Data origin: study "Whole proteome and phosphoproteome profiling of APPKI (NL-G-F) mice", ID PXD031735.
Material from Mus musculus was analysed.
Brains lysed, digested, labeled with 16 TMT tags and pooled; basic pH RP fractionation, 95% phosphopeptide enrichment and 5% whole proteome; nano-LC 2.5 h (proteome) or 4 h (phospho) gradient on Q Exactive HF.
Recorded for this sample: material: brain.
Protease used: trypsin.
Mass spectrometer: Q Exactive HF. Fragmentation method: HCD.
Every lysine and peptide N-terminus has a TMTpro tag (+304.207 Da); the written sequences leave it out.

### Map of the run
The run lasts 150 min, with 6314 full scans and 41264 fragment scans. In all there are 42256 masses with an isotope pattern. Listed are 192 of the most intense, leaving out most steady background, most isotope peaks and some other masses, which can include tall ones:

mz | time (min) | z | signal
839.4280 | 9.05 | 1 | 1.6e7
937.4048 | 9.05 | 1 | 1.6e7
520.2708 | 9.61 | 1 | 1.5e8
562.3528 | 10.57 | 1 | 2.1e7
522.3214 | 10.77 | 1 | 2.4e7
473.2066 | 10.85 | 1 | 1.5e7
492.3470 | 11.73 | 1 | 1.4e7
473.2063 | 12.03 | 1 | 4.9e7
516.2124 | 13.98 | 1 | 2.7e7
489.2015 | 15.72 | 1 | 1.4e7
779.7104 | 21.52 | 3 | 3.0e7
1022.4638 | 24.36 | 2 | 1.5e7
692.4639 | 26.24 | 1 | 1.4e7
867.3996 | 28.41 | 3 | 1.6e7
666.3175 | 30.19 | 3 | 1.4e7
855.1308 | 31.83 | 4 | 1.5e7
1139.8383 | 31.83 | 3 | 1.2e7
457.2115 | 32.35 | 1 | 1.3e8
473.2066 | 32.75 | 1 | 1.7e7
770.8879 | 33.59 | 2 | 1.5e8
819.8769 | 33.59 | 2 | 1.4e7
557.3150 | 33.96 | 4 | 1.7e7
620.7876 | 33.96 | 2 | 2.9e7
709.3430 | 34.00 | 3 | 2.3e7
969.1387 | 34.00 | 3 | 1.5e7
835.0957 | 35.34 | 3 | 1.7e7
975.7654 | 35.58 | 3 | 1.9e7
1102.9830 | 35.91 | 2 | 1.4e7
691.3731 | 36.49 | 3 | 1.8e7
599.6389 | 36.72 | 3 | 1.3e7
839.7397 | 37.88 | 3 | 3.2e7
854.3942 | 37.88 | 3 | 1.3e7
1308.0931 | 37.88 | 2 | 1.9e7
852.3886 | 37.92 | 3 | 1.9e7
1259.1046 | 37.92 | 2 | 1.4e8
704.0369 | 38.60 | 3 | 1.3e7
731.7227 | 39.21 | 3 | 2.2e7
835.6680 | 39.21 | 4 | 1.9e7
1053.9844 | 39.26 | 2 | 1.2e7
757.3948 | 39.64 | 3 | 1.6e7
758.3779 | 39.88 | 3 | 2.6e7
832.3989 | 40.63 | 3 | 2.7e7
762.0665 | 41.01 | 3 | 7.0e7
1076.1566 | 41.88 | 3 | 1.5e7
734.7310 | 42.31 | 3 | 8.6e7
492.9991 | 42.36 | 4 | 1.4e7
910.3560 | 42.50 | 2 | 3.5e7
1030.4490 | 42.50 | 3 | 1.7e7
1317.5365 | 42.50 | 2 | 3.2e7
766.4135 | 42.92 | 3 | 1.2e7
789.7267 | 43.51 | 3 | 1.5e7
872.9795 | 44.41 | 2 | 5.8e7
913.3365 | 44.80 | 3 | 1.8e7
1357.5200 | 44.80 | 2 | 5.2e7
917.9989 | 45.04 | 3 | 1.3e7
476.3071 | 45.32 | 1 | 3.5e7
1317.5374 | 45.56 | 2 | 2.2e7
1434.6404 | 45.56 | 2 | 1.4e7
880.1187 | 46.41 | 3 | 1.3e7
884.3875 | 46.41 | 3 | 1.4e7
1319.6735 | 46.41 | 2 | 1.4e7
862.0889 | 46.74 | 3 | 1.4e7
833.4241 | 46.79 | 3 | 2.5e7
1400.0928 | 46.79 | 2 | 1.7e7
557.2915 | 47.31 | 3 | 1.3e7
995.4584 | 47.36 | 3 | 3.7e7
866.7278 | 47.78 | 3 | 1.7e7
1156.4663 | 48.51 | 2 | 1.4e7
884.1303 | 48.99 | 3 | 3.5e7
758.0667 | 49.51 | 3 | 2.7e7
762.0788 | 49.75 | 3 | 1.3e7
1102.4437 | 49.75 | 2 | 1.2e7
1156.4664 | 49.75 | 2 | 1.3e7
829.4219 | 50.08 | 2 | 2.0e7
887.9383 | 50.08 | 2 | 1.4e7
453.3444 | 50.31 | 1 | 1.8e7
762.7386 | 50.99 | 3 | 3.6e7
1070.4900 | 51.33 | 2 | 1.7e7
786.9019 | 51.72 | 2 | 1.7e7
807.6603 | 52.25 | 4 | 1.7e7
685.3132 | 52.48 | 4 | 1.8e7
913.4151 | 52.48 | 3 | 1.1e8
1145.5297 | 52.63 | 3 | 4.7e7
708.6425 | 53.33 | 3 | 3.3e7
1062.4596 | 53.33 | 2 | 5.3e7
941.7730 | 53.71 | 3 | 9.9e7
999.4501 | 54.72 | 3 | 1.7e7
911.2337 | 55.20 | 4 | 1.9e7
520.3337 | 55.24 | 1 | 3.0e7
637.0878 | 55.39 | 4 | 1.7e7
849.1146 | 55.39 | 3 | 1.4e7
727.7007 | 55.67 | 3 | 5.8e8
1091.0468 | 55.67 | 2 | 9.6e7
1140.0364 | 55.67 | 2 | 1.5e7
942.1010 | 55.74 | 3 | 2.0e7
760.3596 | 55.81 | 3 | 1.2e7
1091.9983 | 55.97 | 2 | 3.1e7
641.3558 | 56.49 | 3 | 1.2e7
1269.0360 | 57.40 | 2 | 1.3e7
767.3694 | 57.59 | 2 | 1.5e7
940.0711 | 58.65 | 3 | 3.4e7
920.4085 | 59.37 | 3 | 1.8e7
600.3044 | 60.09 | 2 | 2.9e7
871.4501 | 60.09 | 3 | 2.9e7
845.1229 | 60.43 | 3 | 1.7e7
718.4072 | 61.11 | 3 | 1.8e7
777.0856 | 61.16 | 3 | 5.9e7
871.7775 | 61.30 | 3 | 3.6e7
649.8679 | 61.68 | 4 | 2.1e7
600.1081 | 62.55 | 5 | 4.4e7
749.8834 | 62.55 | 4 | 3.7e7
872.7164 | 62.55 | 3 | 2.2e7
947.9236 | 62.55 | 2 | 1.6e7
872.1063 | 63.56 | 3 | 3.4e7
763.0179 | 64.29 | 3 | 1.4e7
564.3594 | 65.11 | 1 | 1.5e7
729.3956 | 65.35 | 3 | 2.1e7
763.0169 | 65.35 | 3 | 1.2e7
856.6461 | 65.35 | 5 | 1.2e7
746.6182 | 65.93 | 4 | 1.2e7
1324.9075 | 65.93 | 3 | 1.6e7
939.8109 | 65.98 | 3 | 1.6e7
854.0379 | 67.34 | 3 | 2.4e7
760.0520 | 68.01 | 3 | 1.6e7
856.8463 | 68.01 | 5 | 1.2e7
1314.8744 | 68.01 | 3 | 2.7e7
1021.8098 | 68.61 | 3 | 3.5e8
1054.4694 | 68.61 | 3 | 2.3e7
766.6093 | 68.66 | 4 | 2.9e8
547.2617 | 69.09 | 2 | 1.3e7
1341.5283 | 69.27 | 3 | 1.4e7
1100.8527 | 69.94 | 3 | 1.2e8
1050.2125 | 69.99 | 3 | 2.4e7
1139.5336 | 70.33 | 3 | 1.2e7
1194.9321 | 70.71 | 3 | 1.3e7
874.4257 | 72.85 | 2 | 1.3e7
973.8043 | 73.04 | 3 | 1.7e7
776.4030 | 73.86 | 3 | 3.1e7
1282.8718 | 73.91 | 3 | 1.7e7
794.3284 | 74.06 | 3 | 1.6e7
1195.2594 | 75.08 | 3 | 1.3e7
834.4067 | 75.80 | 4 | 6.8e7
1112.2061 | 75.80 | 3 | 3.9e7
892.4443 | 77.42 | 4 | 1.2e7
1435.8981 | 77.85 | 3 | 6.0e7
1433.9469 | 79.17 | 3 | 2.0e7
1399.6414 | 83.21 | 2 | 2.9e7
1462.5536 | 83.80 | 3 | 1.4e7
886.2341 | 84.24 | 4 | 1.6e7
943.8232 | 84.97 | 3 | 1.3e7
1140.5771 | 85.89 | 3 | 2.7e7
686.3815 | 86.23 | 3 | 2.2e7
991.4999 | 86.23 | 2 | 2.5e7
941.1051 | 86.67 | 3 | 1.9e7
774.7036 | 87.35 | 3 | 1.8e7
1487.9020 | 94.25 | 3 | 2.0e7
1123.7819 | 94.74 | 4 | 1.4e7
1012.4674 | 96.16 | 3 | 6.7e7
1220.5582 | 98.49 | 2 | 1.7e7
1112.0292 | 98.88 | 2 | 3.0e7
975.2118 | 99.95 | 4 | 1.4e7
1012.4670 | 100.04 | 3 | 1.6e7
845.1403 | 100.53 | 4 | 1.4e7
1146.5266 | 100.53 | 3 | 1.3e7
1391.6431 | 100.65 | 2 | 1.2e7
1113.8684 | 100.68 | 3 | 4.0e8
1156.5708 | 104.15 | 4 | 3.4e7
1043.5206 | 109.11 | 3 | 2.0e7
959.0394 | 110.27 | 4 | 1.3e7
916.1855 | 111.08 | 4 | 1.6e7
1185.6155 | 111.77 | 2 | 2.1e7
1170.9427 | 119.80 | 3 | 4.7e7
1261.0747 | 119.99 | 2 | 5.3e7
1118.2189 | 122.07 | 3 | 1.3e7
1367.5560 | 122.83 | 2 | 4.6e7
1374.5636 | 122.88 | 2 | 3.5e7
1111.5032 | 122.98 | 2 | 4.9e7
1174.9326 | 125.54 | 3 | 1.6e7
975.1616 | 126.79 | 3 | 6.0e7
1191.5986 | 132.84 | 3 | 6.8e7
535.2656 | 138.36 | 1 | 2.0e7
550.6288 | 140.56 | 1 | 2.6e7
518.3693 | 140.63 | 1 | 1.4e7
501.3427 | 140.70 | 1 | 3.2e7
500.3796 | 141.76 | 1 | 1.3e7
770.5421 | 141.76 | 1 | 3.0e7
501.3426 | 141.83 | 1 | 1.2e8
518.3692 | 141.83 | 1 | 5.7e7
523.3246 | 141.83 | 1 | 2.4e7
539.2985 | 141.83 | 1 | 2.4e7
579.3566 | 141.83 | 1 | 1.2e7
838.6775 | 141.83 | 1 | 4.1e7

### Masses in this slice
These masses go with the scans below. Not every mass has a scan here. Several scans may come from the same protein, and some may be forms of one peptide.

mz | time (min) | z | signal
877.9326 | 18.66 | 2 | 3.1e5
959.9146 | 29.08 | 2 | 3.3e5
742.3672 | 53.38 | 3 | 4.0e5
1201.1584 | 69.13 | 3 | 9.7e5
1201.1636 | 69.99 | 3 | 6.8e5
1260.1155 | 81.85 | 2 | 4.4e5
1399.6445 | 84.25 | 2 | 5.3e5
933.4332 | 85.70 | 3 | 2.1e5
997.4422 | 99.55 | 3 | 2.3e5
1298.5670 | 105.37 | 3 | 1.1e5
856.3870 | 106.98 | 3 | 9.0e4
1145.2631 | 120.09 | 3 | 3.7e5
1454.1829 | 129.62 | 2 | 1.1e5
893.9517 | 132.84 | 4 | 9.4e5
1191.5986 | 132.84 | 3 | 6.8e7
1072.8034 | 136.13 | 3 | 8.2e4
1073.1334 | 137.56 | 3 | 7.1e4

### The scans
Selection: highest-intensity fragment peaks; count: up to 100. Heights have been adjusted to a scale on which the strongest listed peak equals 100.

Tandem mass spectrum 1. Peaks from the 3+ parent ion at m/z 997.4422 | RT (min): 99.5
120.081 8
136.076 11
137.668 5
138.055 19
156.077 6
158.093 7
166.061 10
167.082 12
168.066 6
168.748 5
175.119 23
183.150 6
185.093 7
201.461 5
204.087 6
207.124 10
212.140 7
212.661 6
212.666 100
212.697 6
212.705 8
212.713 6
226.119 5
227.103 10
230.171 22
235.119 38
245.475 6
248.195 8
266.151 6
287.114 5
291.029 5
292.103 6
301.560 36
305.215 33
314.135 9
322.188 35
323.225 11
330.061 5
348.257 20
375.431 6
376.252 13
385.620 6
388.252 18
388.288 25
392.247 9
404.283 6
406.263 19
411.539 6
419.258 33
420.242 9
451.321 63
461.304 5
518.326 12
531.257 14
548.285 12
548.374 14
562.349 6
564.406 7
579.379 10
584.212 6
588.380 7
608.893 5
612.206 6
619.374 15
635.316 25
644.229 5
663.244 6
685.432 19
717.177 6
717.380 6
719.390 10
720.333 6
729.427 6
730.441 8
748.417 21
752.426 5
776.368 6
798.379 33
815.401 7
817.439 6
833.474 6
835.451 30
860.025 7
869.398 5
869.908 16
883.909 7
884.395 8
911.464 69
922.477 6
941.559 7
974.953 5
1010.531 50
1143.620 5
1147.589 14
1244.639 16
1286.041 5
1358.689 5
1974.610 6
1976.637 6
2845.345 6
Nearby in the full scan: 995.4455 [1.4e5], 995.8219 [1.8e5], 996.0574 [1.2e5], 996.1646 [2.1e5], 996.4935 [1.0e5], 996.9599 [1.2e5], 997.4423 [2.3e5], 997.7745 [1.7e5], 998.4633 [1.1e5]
Labelled peaks: {"y7+": 911.464, "y8+": 1010.531, "y2+": 322.188, "y6+": 798.379, "intact tag": 305.215, "b1+": 419.258, "b5+": 835.451, "y5+": 635.316, "y1+": 175.119, "b4+": 748.417, "y10+": 1244.639, "b3+": 619.374, "y4-NH3+": 531.257, "y9+": 1147.589, "y4+": 548.285, "b2+": 518.326, "Y immonium": 136.076, "int. SPE": 314.135, "F immonium": 120.081, "y1-NH3+": 158.093, "b5-H2O+": 817.439, "b6+": 922.477, "y3++": 226.119, "y11+": 1358.689}
Interpretation: NVTESSS(ph)FS(ph)GGDNPHVLYSPEFR
Posterior probability: 80%
Competing matches: NVTESS(ph)S(ph)FSGGDNPHVLYSPEFR (prob. 10%); NVTESS(ph)SFS(ph)GGDNPHVLYSPEFR (prob. 5%)
Same sequence; the site is what is uncertain.

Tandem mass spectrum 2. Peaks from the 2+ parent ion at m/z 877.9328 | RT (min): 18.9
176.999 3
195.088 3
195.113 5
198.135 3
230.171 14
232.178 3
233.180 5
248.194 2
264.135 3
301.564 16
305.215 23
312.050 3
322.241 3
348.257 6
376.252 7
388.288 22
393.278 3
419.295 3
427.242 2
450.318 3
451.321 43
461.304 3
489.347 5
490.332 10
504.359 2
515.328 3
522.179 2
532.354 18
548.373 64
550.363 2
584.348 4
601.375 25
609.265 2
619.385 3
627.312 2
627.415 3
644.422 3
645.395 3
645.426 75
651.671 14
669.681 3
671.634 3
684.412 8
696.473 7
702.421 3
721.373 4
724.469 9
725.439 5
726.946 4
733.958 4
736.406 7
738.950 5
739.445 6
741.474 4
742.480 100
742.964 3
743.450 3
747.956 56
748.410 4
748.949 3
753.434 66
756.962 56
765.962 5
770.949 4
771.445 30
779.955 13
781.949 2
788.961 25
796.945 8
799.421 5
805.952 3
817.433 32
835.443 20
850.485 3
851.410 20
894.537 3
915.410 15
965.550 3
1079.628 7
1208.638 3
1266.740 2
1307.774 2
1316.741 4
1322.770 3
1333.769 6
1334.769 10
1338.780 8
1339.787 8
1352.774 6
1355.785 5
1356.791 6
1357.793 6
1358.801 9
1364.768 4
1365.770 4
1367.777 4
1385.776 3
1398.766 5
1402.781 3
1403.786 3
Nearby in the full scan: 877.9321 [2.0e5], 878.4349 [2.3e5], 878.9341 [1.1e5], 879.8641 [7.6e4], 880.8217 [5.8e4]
Labelled peaks: {"y4+": 742.480, "y3+": 645.426, "y2+": 548.373, "y1+": 451.321, "b3-H3PO4+": 601.375, "intact tag": 305.215, "b2+": 532.354, "b5-H3PO4+": 915.410, "y4-H2O+": 724.469, "b1+": 376.252, "a1+": 348.257, "b4-H3PO4+": 748.410, "y3-H2O+": 627.415, "b2-NH3+": 515.328, "a2+": 504.359}
Interpretation: ARS(ph)M(ox)S(ph)PPPK
Posterior probability: 99%

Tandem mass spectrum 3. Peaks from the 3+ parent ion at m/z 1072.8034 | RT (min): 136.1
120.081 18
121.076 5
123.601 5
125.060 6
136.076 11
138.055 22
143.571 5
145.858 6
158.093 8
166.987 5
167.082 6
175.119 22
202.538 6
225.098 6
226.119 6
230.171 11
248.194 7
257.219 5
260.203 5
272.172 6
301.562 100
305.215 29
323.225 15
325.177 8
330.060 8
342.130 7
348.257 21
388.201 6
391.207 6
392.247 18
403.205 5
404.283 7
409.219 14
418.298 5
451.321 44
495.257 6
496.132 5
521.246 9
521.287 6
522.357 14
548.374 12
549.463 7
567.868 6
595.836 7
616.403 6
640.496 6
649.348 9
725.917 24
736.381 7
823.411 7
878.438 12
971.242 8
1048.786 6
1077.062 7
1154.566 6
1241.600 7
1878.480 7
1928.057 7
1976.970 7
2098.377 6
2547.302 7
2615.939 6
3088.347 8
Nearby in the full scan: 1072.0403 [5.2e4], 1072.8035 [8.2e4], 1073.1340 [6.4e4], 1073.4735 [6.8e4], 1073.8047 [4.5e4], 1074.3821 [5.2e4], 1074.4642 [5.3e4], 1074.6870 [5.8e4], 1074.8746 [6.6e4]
Labelled peaks: {"intact tag": 305.215, "y1+": 175.119, "F immonium": 120.081, "b1+": 392.247, "y3+": 409.219, "y8-CH4SO+": 878.438, "b3+": 649.348, "y1-NH3+": 158.093, "b5+": 823.411, "b4+": 736.381, "b8+": 1154.566, "y3-H2O+": 391.207, "b2+": 521.287}
Interpretation: SEQSSMSIEFGQES(ph)PEHSLAM(ox)DFSR
Posterior probability: 45%
Competing matches: SEQSSMSIEFGQESPEHS(ph)LAM(ox)DFSR (prob. 40%)
Same sequence; the site is what is uncertain.

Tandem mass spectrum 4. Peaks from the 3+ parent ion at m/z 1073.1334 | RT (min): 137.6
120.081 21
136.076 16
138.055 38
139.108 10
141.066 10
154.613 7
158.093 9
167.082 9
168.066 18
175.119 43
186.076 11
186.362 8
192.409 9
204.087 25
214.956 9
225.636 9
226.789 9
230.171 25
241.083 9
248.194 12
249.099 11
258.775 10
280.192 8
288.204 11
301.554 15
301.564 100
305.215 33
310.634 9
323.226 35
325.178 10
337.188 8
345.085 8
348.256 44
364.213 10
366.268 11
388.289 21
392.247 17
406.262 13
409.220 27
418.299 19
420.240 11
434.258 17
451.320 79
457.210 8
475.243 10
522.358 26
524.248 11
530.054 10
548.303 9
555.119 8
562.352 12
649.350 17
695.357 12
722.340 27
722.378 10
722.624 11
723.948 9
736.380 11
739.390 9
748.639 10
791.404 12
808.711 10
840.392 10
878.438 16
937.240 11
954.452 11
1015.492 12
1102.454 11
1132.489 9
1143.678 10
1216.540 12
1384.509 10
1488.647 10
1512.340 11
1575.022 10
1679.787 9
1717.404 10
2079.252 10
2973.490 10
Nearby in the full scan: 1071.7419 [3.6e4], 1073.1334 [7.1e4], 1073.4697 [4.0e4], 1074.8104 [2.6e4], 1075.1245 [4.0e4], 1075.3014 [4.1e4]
Labelled peaks: {"y1+": 175.119, "intact tag": 305.215, "y3+": 409.220, "F immonium": 120.081, "b1+": 392.247, "b3+": 649.350, "y8-CH4SO+": 878.438, "y9-CH4SO+": 1015.492, "y7-CH4SO+": 791.404, "b6+": 954.452, "y4+": 524.248, "b4+": 736.380, "y1-NH3+": 158.093}
Interpretation: SEQSSMS(ph)IEFGQESPEHSLAM(ox)DFSR via the M+1 peak
Posterior probability: 50%
Competing matches: SEQSSMSIEFGQES(ph)PEHSLAM(ox)DFSR via the M+1 peak (prob. 10%); SEQSSMSIEFGQESPEHS(ph)LAM(ox)DFSR via the M+1 peak (prob. 10%); SEQSSM(ox)S(ph)IEFGQESPEHSLAMDFSR via the M+1 peak (prob. 10%)
Same sequence; the site is what is uncertain.

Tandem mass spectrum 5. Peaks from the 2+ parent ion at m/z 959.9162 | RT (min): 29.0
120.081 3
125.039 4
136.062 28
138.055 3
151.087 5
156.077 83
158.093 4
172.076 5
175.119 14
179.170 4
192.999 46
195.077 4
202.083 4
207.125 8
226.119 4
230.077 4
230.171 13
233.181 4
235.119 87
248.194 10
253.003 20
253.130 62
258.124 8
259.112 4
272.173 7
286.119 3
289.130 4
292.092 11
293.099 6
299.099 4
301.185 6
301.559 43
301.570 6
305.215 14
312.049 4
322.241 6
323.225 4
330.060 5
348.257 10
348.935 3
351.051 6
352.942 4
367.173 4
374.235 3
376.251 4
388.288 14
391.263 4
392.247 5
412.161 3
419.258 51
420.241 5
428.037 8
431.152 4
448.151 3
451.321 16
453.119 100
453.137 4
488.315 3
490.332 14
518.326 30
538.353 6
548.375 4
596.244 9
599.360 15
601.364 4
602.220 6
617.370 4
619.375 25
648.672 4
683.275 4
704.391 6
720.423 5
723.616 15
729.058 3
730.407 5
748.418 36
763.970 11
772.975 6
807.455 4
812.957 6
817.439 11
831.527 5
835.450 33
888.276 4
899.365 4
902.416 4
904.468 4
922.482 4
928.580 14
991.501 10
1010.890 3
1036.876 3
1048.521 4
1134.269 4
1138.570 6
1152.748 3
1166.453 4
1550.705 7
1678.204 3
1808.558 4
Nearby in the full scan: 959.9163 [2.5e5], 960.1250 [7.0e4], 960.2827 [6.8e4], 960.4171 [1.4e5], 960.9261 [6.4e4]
Labelled peaks: {"y2-H2O+": 235.119, "y1+": 156.077, "y2+": 253.130, "b1+": 419.258, "b4+": 748.418, "b5+": 835.450, "b2+": 518.326, "b3+": 619.375, "a2+": 490.332, "intact tag": 305.215, "b5-H2O+": 817.439, "b7-H3PO4+": 991.501, "y6+": 596.244, "b8-H3PO4+": 1138.570, "a4+": 720.423, "b4-H2O+": 730.407, "int. GGD": 230.077, "a1+": 391.263, "b3-H2O+": 601.364, "b6-H2O+": 904.468, "b6+": 922.482, "y7+": 683.275, "y3+": 367.173, "a5+": 807.455, "int. SGG": 202.083, "y9-H3PO4+": 899.365, "F immonium": 120.081}
Interpretation: NVTESSS(ph)FSGGDNPH
Posterior probability: 95%

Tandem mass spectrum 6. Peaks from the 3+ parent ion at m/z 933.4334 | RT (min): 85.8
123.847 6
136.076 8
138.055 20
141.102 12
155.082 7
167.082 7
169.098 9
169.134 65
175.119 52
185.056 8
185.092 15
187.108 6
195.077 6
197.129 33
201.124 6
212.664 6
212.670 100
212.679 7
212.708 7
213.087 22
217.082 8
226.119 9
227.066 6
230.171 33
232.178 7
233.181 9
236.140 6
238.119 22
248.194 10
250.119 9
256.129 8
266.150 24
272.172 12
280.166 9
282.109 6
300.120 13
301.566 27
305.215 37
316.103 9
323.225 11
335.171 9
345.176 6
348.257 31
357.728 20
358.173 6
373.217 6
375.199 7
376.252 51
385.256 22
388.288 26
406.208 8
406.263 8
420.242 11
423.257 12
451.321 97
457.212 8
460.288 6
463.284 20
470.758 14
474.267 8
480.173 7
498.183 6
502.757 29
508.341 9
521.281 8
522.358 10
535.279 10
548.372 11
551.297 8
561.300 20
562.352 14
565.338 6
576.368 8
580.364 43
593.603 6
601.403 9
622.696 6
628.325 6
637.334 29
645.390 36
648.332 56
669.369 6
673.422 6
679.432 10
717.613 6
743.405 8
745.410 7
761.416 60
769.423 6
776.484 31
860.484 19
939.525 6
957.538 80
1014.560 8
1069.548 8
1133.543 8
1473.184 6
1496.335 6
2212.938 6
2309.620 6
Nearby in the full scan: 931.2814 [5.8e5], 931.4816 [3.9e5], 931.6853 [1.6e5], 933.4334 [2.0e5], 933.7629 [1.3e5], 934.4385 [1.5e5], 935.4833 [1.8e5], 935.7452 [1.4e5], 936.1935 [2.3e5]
Labelled peaks: {"y1+": 451.321, "b1+": 376.252, "y2+": 580.364, "intact tag": 305.215, "b4-H3PO4+": 645.390, "y4+": 776.484, "a1+": 348.257, "y9-H3PO4++": 637.334, "b2+": 463.284, "y2-H2O+": 562.352, "int. PDS": 300.120, "y5-H3PO4++": 423.257, "a3+": 548.372, "y3+": 679.432, "b8-H3PO4+": 1133.543, "b3+": 576.368, "int. PDS-H2O": 282.109}
Interpretation: ASLS(ph)PM(ox)DEPVPDSES(ph)PVEK
Posterior probability: 95%

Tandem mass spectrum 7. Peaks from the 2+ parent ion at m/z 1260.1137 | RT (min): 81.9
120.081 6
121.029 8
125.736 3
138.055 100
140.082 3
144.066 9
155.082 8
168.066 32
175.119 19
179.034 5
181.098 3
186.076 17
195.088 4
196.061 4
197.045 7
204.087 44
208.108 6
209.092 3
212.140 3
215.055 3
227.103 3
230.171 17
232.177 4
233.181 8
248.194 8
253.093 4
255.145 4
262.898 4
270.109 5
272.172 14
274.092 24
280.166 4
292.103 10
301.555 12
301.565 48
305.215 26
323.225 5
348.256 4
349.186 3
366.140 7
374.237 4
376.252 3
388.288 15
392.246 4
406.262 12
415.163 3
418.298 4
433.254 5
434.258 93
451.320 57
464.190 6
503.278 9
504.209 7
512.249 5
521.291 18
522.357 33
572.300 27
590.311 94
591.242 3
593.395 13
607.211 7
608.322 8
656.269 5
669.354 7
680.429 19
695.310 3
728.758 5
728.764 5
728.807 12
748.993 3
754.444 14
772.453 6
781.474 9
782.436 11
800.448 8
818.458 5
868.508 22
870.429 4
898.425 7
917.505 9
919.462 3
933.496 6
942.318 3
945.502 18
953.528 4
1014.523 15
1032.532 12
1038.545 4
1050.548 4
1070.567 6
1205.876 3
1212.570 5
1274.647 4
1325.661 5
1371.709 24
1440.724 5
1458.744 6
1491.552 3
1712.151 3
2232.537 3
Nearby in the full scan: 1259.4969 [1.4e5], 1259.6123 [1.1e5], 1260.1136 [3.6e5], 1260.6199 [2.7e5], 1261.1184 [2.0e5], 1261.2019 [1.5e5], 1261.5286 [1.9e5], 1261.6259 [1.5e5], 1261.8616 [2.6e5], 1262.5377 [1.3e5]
Labelled peaks: {"b3-H2O+": 590.311, "b1+": 434.258, "y1+": 451.320, "y2+": 522.357, "intact tag": 305.215, "y11+": 1371.709, "y6+": 868.508, "y4+": 680.429, "b2+": 521.291, "y3+": 593.395, "a1+": 406.262, "b2-H2O+": 503.278, "y5+": 781.474, "b3+": 608.322, "b5-H2O+": 800.448, "int. PGFSD": 504.209, "y8+": 1070.567, "F immonium": 120.081, "b5+": 818.458, "y12-H3PO4+": 1440.724, "b7-H3PO4+": 1050.548, "y10+": 1274.647, "int. PGFSDS": 591.242}
Interpretation: ESSPLYS(ph)PGFSDSTSAAK
Posterior probability: 65%
Competing matches: ESS(ph)PLYSPGFSDSTSAAK (prob. 30%)
Same sequence; the site is what is uncertain.

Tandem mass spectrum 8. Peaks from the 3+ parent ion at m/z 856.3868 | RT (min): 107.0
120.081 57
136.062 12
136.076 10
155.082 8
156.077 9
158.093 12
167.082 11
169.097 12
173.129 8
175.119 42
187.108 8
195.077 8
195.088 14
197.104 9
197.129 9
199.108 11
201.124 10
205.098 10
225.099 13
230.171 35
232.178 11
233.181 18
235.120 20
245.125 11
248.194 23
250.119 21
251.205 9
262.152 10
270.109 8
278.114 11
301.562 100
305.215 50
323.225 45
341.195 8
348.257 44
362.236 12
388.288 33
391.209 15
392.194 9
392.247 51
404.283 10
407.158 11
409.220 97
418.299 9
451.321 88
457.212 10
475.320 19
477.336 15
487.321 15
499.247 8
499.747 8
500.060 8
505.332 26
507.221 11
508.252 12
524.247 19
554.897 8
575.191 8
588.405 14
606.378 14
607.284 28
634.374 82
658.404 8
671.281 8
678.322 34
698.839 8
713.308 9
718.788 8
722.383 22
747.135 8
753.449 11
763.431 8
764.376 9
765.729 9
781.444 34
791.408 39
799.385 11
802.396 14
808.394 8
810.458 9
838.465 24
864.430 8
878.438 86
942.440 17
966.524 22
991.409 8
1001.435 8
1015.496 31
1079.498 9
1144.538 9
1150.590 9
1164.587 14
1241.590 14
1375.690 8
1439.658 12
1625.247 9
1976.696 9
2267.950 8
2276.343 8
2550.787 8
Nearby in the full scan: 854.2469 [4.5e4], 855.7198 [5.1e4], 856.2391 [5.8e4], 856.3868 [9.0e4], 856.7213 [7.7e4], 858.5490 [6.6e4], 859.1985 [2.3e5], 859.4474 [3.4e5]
Labelled peaks: {"y3+": 409.220, "y8-CH4SO+": 878.438, "b3+": 634.374, "F immonium": 120.081, "b1+": 392.247, "intact tag": 305.215, "y1+": 175.119, "y7-CH4SO+": 791.408, "y6-CH4SO+": 678.322, "b4+": 781.444, "y9-CH4SO+": 1015.496, "y5-CH4SO+": 607.284, "b2+": 505.332, "b5+": 838.465, "b6+": 966.524, "y4+": 524.247, "y8+": 942.440, "y3-H2O+": 391.209, "a2+": 477.336, "b2-H2O+": 487.321, "b8-H3PO4+": 1164.587, "a3+": 606.378, "y11-CH4SO+": 1241.590, "y1-NH3+": 158.093, "a4+": 753.449, "y2-NH3+": 245.125, "y4-NH3+": 507.221, "y2+": 262.152, "y3-NH3+": 392.194, "b11-H3PO4++": 764.376, "y9+": 1079.498, "y10-CH4SO+": 1144.538, "b13-H3PO4++": 864.430, "b4-H2O+": 763.431, "y5+": 671.281}
Interpretation: SIEFGQES(ph)PEHSLAM(ox)DFSR
Posterior probability: 99%

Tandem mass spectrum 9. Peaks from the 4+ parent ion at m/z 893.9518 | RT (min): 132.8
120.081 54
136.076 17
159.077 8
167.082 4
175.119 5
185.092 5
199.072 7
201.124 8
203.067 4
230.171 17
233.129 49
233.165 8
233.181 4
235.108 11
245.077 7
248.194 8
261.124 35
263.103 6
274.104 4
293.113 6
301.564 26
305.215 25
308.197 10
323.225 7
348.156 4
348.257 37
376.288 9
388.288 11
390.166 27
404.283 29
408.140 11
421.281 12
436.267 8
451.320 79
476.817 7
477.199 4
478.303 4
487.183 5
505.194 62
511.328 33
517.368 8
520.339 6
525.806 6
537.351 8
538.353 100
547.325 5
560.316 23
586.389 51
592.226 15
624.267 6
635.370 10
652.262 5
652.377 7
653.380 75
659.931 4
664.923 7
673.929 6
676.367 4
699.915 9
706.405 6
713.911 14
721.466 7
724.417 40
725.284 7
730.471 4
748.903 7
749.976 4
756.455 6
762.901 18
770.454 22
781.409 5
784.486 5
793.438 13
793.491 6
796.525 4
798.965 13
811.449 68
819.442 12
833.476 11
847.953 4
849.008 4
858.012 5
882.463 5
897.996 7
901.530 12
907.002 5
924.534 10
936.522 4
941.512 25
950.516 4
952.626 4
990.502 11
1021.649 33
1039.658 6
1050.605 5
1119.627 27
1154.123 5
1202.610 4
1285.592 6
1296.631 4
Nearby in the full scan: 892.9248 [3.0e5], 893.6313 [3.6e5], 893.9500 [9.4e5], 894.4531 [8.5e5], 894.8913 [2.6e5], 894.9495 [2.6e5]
Labelled peaks: {"y2+": 538.353, "y1+": 451.320, "y3+": 653.380, "y5+": 811.449, "int. PYED": 505.194, "F immonium": 120.081, "b3-H3PO4+": 586.389, "int. PY-CO": 233.129, "y4+": 724.417, "int. PY": 261.124, "b1+": 404.283, "b7-H3PO4+": 1119.627, "int. PYE": 390.166, "intact tag": 305.215, "b7-H3PO4++": 560.316, "b11-H3PO4++": 770.454, "b10++": 762.901, "Y immonium": 136.076, "b10-H3PO4++": 713.911, "y5-H2O+": 793.438, "b12-H3PO4++": 798.965, "int. PPLL": 421.281, "b11++": 819.442, "int. DF-CO": 235.108, "int. YED": 408.140, "b15-H2O++": 990.502, "y6+": 924.534, "int. PPL": 308.197, "y3-H2O+": 635.370, "a1+": 376.288, "b2+": 517.368, "int. SA": 159.077, "int. LS": 201.124, "int. ED": 245.077, "b6-H3PO4++": 476.817, "b6++": 525.806, "int. YE": 293.113, "int. DF": 263.103, "y4-H2O+": 706.405, "y2-H2O+": 520.339, "b13-H2O++": 882.463, "b6+": 1050.605, "b14-H3PO4++": 907.002, "int. SP": 185.092, "int. PYEDF": 652.262, "b15-H3PO4++": 950.516, "b12++": 847.953, "b6-H3PO4+": 952.626, "int. SP-H2O": 167.082, "int. ESPY": 477.199, "b19-H3PO4++": 1202.610, "int. GSE": 274.104, "b5-H3PO4+": 796.525, "int. DS": 203.067, "int. PPLLG": 478.303, "int. SPY": 348.156}
Interpretation: VLS(ph)PLRS(ph)PPLLGSESPYEDFLSADSK
Posterior probability: 99%

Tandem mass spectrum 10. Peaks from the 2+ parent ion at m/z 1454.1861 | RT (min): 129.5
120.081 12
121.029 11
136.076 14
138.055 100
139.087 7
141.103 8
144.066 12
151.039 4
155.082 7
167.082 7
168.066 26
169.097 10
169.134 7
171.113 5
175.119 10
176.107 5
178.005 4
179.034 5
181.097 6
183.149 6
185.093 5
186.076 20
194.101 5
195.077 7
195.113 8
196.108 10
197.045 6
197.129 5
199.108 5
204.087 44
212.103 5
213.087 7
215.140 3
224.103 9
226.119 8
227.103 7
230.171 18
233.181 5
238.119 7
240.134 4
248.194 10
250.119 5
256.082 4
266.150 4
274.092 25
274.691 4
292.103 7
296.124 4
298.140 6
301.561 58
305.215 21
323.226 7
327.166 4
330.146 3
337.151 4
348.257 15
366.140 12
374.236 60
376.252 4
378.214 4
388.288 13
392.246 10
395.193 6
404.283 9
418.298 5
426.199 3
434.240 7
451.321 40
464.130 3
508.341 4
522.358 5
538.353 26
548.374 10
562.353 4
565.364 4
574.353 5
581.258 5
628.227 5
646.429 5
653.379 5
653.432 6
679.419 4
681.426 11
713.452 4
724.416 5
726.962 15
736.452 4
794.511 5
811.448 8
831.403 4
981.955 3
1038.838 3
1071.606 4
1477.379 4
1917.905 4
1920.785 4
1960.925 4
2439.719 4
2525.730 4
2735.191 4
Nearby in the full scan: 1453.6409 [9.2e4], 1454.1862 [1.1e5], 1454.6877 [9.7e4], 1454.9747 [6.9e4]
Against scan 9, this peptide measures about 665.42 Da lighter. Shared peaks include that scan's y1+, y2+, y3+, y4+ and y5+.
Labelled peaks: {"y1+": 451.321, "y2+": 538.353, "intact tag": 305.215, "Y immonium": 136.076, "F immonium": 120.081, "b4-H3PO4+": 681.426, "y5+": 811.448, "y3+": 653.379, "b5-H3PO4+": 794.511, "y4+": 724.416, "y15-H3PO4+": 1917.905, "y7+": 1071.606}
Interpretation: S(ph)PPLLGSES(ph)PYEDFLSADSK
Posterior probability: 65%
Competing matches: S(ph)PPLLGS(ph)ESPYEDFLSADSK (prob. 25%)
Same sequence; the site is what is uncertain.

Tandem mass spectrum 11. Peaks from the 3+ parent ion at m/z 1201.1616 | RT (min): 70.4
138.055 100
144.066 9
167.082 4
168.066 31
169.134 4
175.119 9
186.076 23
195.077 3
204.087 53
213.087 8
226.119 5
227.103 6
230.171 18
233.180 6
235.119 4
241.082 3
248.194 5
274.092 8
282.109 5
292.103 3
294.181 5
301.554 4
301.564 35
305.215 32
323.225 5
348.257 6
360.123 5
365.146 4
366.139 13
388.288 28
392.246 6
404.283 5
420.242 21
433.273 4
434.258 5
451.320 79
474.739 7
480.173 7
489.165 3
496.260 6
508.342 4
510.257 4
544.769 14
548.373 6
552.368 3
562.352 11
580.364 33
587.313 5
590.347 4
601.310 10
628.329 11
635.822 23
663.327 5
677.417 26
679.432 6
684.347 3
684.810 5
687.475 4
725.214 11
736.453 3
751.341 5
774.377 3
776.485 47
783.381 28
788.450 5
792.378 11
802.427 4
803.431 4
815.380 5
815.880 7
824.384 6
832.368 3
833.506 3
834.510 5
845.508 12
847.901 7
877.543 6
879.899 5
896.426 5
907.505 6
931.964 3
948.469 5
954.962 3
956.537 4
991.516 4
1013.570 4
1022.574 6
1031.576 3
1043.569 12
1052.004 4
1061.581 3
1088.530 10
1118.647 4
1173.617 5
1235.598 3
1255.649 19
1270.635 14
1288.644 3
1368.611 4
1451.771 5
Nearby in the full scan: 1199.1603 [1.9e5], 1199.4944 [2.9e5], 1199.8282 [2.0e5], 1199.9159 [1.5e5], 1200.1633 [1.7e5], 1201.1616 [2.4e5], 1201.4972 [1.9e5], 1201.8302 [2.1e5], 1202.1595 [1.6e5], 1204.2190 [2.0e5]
Against scan 6, this peptide measures about 803.18 Da heavier. Shared peaks include scan 6's y1+, y2+, y3+ and y4+.
Labelled peaks: {"y1+": 451.320, "y4+": 776.485, "y2+": 580.364, "intact tag": 305.215, "b1+": 420.242, "b7-H3PO4++": 544.769, "y5-H3PO4+": 845.508, "y2-H2O+": 562.352, "b8-H3PO4++": 601.310, "b7-H3PO4+": 1088.530, "b5++": 474.739, "y3+": 679.432, "a1+": 392.246, "b5+": 948.469, "b9-H3PO4++": 684.810, "int. PVP": 294.181, "b3+": 663.327, "int. PM(ox)D": 360.123, "b9-H3PO4+": 1368.611, "b6++": 510.257, "int. PM(ox)DE": 489.165}
Interpretation: DENERAS(ph)LS(ph)PM(ox)DEPVPDS(ph)ES(ph)PVEK
Posterior probability: 98%

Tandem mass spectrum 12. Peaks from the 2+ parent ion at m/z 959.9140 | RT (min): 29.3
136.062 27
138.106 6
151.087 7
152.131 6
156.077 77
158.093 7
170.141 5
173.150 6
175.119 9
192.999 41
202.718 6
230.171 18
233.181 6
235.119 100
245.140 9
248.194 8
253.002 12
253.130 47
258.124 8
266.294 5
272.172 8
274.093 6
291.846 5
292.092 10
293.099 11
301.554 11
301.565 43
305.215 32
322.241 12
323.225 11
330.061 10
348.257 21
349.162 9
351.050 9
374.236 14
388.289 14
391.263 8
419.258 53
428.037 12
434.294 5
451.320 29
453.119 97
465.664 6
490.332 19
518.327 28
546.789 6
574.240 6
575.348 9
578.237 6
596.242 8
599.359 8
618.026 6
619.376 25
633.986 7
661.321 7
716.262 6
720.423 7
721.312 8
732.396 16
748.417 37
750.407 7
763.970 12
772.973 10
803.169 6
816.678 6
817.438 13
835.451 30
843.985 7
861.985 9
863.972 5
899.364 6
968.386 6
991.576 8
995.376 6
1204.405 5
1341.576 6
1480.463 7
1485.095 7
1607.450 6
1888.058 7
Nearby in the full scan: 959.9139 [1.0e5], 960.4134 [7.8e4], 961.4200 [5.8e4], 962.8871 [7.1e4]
Labelled peaks: {"y2-H2O+": 235.119, "y1+": 156.077, "b1+": 419.258, "y2+": 253.130, "b4+": 748.417, "intact tag": 305.215, "b5+": 835.451, "b2+": 518.327, "b3+": 619.376, "a2+": 490.332, "b5-H2O+": 817.438, "y3-H2O+": 349.162, "a1+": 391.263, "y6+": 596.242, "a4+": 720.423, "y9-H3PO4+": 899.364, "y6-H2O+": 578.237}
Interpretation: NVTESSS(ph)FSGGDNPH
Posterior probability: 50%
Competing matches: NVTESSSFS(ph)GGDNPH (prob. 30%); NVTESS(ph)SFSGGDNPH (prob. 15%)
Same sequence; the site is what is uncertain.

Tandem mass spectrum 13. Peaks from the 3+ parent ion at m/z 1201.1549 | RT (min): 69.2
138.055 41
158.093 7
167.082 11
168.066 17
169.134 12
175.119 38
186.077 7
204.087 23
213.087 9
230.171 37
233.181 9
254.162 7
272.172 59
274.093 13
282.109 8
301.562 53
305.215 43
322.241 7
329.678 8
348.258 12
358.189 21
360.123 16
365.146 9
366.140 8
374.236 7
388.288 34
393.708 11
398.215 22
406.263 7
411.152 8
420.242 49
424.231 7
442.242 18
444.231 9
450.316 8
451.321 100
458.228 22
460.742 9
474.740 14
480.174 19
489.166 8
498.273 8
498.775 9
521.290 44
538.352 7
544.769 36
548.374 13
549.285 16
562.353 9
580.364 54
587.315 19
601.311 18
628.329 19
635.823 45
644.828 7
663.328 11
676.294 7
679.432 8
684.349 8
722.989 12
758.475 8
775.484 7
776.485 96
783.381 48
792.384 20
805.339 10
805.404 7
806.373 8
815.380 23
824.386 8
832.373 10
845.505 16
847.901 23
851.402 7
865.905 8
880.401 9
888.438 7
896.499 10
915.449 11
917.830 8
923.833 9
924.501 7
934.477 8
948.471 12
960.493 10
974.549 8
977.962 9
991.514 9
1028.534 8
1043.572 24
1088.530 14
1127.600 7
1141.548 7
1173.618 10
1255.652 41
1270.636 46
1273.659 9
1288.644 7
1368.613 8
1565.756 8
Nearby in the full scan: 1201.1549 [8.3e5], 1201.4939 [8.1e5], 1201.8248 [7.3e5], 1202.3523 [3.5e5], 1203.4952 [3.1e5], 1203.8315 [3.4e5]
Same precursor as scan 11. The peaks in common include scan 11's b1+, b3+, b5+, b5++, y1+, y2+, y3+ and y4+.
Labelled peaks: {"y1+": 451.321, "y4+": 776.485, "y2+": 580.364, "b1+": 420.242, "a2+": 521.290, "intact tag": 305.215, "b7-H3PO4++": 544.769, "b8-H3PO4++": 601.311, "y5-H3PO4+": 845.505, "int. PM(ox)D": 360.123, "b2+": 549.285, "b7-H3PO4+": 1088.530, "b5++": 474.740, "b5+": 948.471, "b3+": 663.328, "y2-H2O+": 562.353, "int. PM(ox)DE": 489.166, "y4-H2O+": 758.475, "y6-H3PO4+": 974.549, "b9-H3PO4+": 1368.613, "y3+": 679.432, "y7-H3PO4+": 1141.548}
Interpretation: DENERAS(ph)LS(ph)PM(ox)DEPVPDS(ph)ES(ph)PVEK
Posterior probability: 95%

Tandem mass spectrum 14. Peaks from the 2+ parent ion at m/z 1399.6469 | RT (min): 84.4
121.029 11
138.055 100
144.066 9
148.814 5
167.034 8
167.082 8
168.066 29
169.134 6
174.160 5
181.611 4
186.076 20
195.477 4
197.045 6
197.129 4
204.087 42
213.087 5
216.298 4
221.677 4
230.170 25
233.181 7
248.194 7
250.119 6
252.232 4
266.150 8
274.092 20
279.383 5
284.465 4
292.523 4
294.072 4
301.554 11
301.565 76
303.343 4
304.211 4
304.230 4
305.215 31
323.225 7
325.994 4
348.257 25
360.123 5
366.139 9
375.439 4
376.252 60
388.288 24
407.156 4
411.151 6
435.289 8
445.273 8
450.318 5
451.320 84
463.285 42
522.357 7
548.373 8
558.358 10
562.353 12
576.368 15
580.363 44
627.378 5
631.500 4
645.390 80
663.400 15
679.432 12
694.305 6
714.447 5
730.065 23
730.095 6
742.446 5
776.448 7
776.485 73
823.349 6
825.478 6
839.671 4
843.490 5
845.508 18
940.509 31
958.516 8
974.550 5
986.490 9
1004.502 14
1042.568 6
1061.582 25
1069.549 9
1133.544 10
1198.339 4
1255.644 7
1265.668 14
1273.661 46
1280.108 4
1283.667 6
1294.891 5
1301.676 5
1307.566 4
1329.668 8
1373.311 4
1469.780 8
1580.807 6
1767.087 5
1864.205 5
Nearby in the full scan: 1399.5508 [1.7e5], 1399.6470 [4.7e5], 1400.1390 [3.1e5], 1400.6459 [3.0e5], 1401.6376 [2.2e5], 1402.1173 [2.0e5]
Same neutral mass as scan 6, at another charge. Recurring here: that scan's b1+, b2+, b3+, y1+, y2+, y3+ and y4+.
Labelled peaks: {"y1+": 451.320, "b4-H3PO4+": 645.390, "y4+": 776.485, "b1+": 376.252, "y9-H3PO4+": 1273.661, "y2+": 580.363, "b2+": 463.285, "intact tag": 305.215, "a1+": 348.257, "y7-H3PO4+": 1061.582, "y5-H3PO4+": 845.508, "b3+": 576.368, "b7-H3PO4+": 1004.502, "y2-H2O+": 562.353, "y3+": 679.432, "b8-H3PO4+": 1133.544, "b3-H2O+": 558.358, "b10-H3PO4+": 1329.668, "a2+": 435.289, "a3+": 548.373, "b2-H2O+": 445.273, "y11-H3PO4+": 1469.780, "int. PV-CO": 169.134, "y6-H3PO4+": 974.550, "int. PM(ox)D": 360.123, "b5-H3PO4+": 742.446, "int. PD": 213.087, "int. PV": 197.129}
Interpretation: ASLS(ph)PM(ox)DEPVPDSES(ph)PVEK
Posterior probability: 98%

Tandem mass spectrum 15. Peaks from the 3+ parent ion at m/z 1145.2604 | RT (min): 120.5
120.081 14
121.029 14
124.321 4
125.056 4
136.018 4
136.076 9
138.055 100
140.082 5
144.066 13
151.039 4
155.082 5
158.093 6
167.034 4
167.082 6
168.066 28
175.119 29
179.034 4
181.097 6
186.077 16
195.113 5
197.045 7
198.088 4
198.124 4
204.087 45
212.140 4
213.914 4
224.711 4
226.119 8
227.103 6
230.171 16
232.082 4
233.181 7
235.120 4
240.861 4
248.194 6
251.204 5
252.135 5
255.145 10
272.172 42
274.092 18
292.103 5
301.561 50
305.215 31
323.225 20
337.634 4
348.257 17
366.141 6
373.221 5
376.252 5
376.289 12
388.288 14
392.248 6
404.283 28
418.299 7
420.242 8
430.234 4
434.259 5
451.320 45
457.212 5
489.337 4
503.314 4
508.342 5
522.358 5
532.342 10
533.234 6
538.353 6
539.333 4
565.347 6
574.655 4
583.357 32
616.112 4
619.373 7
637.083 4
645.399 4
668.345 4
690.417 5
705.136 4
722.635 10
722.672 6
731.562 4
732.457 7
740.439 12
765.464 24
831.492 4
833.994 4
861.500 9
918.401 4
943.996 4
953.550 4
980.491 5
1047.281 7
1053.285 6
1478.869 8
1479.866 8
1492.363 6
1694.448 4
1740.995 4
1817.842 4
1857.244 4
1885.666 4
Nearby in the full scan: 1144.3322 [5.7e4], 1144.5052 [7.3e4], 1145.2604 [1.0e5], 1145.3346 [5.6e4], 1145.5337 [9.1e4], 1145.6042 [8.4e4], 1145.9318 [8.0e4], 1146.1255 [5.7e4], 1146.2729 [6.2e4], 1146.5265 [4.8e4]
Labelled peaks: {"y2+": 272.172, "y5+": 583.357, "intact tag": 305.215, "y1+": 175.119, "b1+": 404.283, "y7-H3PO4+": 765.464, "b8++": 740.439, "a1+": 376.289, "y2-NH3+": 255.145, "b2+": 532.342, "b5+": 861.500, "b8+": 1479.866, "b4+": 732.457, "b3+": 619.373, "y5-H2O+": 565.347, "y1-NH3+": 158.093, "y3+": 373.221, "b10-H3PO4++": 831.492}
Interpretation: VQSLEGEKLS(ph)PKS(ph)DIS(ph)PLTPR
Posterior probability: 90%

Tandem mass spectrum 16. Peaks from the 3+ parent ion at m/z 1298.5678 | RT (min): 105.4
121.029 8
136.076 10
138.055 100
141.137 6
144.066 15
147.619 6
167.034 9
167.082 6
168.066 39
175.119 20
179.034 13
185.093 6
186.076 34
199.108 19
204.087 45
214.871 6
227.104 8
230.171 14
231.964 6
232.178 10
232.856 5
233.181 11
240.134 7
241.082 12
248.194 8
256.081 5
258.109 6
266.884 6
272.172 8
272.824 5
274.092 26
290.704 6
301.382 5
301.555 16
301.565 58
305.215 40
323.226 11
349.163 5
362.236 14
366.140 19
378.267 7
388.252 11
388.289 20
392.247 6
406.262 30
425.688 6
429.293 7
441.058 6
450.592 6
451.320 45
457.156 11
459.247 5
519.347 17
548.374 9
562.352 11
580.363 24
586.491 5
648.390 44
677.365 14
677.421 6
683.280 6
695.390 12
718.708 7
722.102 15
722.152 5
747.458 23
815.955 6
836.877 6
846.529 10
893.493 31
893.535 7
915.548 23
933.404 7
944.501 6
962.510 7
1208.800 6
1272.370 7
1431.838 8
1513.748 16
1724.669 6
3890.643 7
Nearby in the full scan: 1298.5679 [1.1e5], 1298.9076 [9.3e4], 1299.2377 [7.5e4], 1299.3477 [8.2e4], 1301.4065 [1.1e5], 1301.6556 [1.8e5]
Labelled peaks: {"y1+": 451.320, "b3+": 648.390, "intact tag": 305.215, "y5+": 893.493, "b1+": 406.262, "y2+": 580.363, "b6-H3PO4+": 915.548, "b4+": 747.458, "int. VVS(ph)": 366.140, "b2+": 519.347, "y10-H3PO4+": 1513.748, "y3+": 695.390, "y2-H2O+": 562.352, "b5+": 846.529, "Y immonium": 136.076, "y6-H3PO4+": 962.510, "a1+": 378.267}
Interpretation: TLEVVS(ph)PS(ph)QS(ph)VTGSAGHTPYYQS(ph)PTDEK
Posterior probability: 40%
Competing matches: TLEVVS(ph)PS(ph)QSVT(ph)GSAGHTPYYQS(ph)PTDEK (prob. 25%); TLEVVS(ph)PSQS(ph)VT(ph)GSAGHTPYYQS(ph)PTDEK (prob. 20%)
Same sequence; the site is what is uncertain.

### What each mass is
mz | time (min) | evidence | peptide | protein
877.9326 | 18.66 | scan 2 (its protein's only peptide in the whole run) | ARS(ph)M(ox)S(ph)PPPK | Srsf6 (rests on one peptide)
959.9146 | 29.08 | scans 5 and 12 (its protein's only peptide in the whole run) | NVTESSS(ph)FSGGDNPH | Mag (rests on one peptide)
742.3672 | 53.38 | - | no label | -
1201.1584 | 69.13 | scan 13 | DENERAS(ph)LS(ph)PM(ox)DEPVPDS(ph)ES(ph)PVEK | Map1b
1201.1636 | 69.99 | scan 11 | DENERAS(ph)LS(ph)PM(ox)DEPVPDS(ph)ES(ph)PVEK | Map1b
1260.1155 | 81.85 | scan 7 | ESSPLYS(ph)PGFSDSTSAAK (site uncertain) | Map1b
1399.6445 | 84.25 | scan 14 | ASLS(ph)PM(ox)DEPVPDSES(ph)PVEK | Map1b
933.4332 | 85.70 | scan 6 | ASLS(ph)PM(ox)DEPVPDSES(ph)PVEK | Map1b
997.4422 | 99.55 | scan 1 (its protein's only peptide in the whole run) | NVTESSS(ph)FS(ph)GGDNPHVLYSPEFR (site uncertain) | Mag (rests on one peptide)
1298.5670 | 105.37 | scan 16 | TLEVVS(ph)PS(ph)QS(ph)VTGSAGHTPYYQS(ph)PTDEK (site uncertain) | Map1b
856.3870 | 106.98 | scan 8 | SIEFGQES(ph)PEHSLAM(ox)DFSR | Map1b
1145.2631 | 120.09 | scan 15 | VQSLEGEKLS(ph)PKS(ph)DIS(ph)PLTPR | Map1b
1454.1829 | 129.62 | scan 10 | S(ph)PPLLGSES(ph)PYEDFLSADSK (site uncertain) | Map1b
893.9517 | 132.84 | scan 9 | VLS(ph)PLRS(ph)PPLLGSESPYEDFLSADSK | Map1b
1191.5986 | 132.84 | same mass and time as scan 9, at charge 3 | VLS(ph)PLRS(ph)PPLLGSESPYEDFLSADSK | Map1b
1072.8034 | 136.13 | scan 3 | SEQSSMSIEFGQES(ph)PEHSLAM(ox)DFSR (site uncertain) | Map1b
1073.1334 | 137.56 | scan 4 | SEQSSMS(ph)IEFGQESPEHSLAM(ox)DFSR via the M+1 peak (uncertain) | Map1b, if the peptide is right

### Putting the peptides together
- Scans 1, 5 and 12: 2 peptides of Myelin-associated glycoprotein (Mag, P20917). These scans cover residues 541-563 of its 627 residues.
- Scans 3, 6, 7, 8, 9, 10, 11, 13, 14, 15 and 16: 9 peptides of Microtubule-associated protein 1B (Map1b, P14873). These scans cover residues 1312-1339, 1365-1414, 1636-1660 and 1766-1804 of its 2464 residues. Scan 4 may belong here too.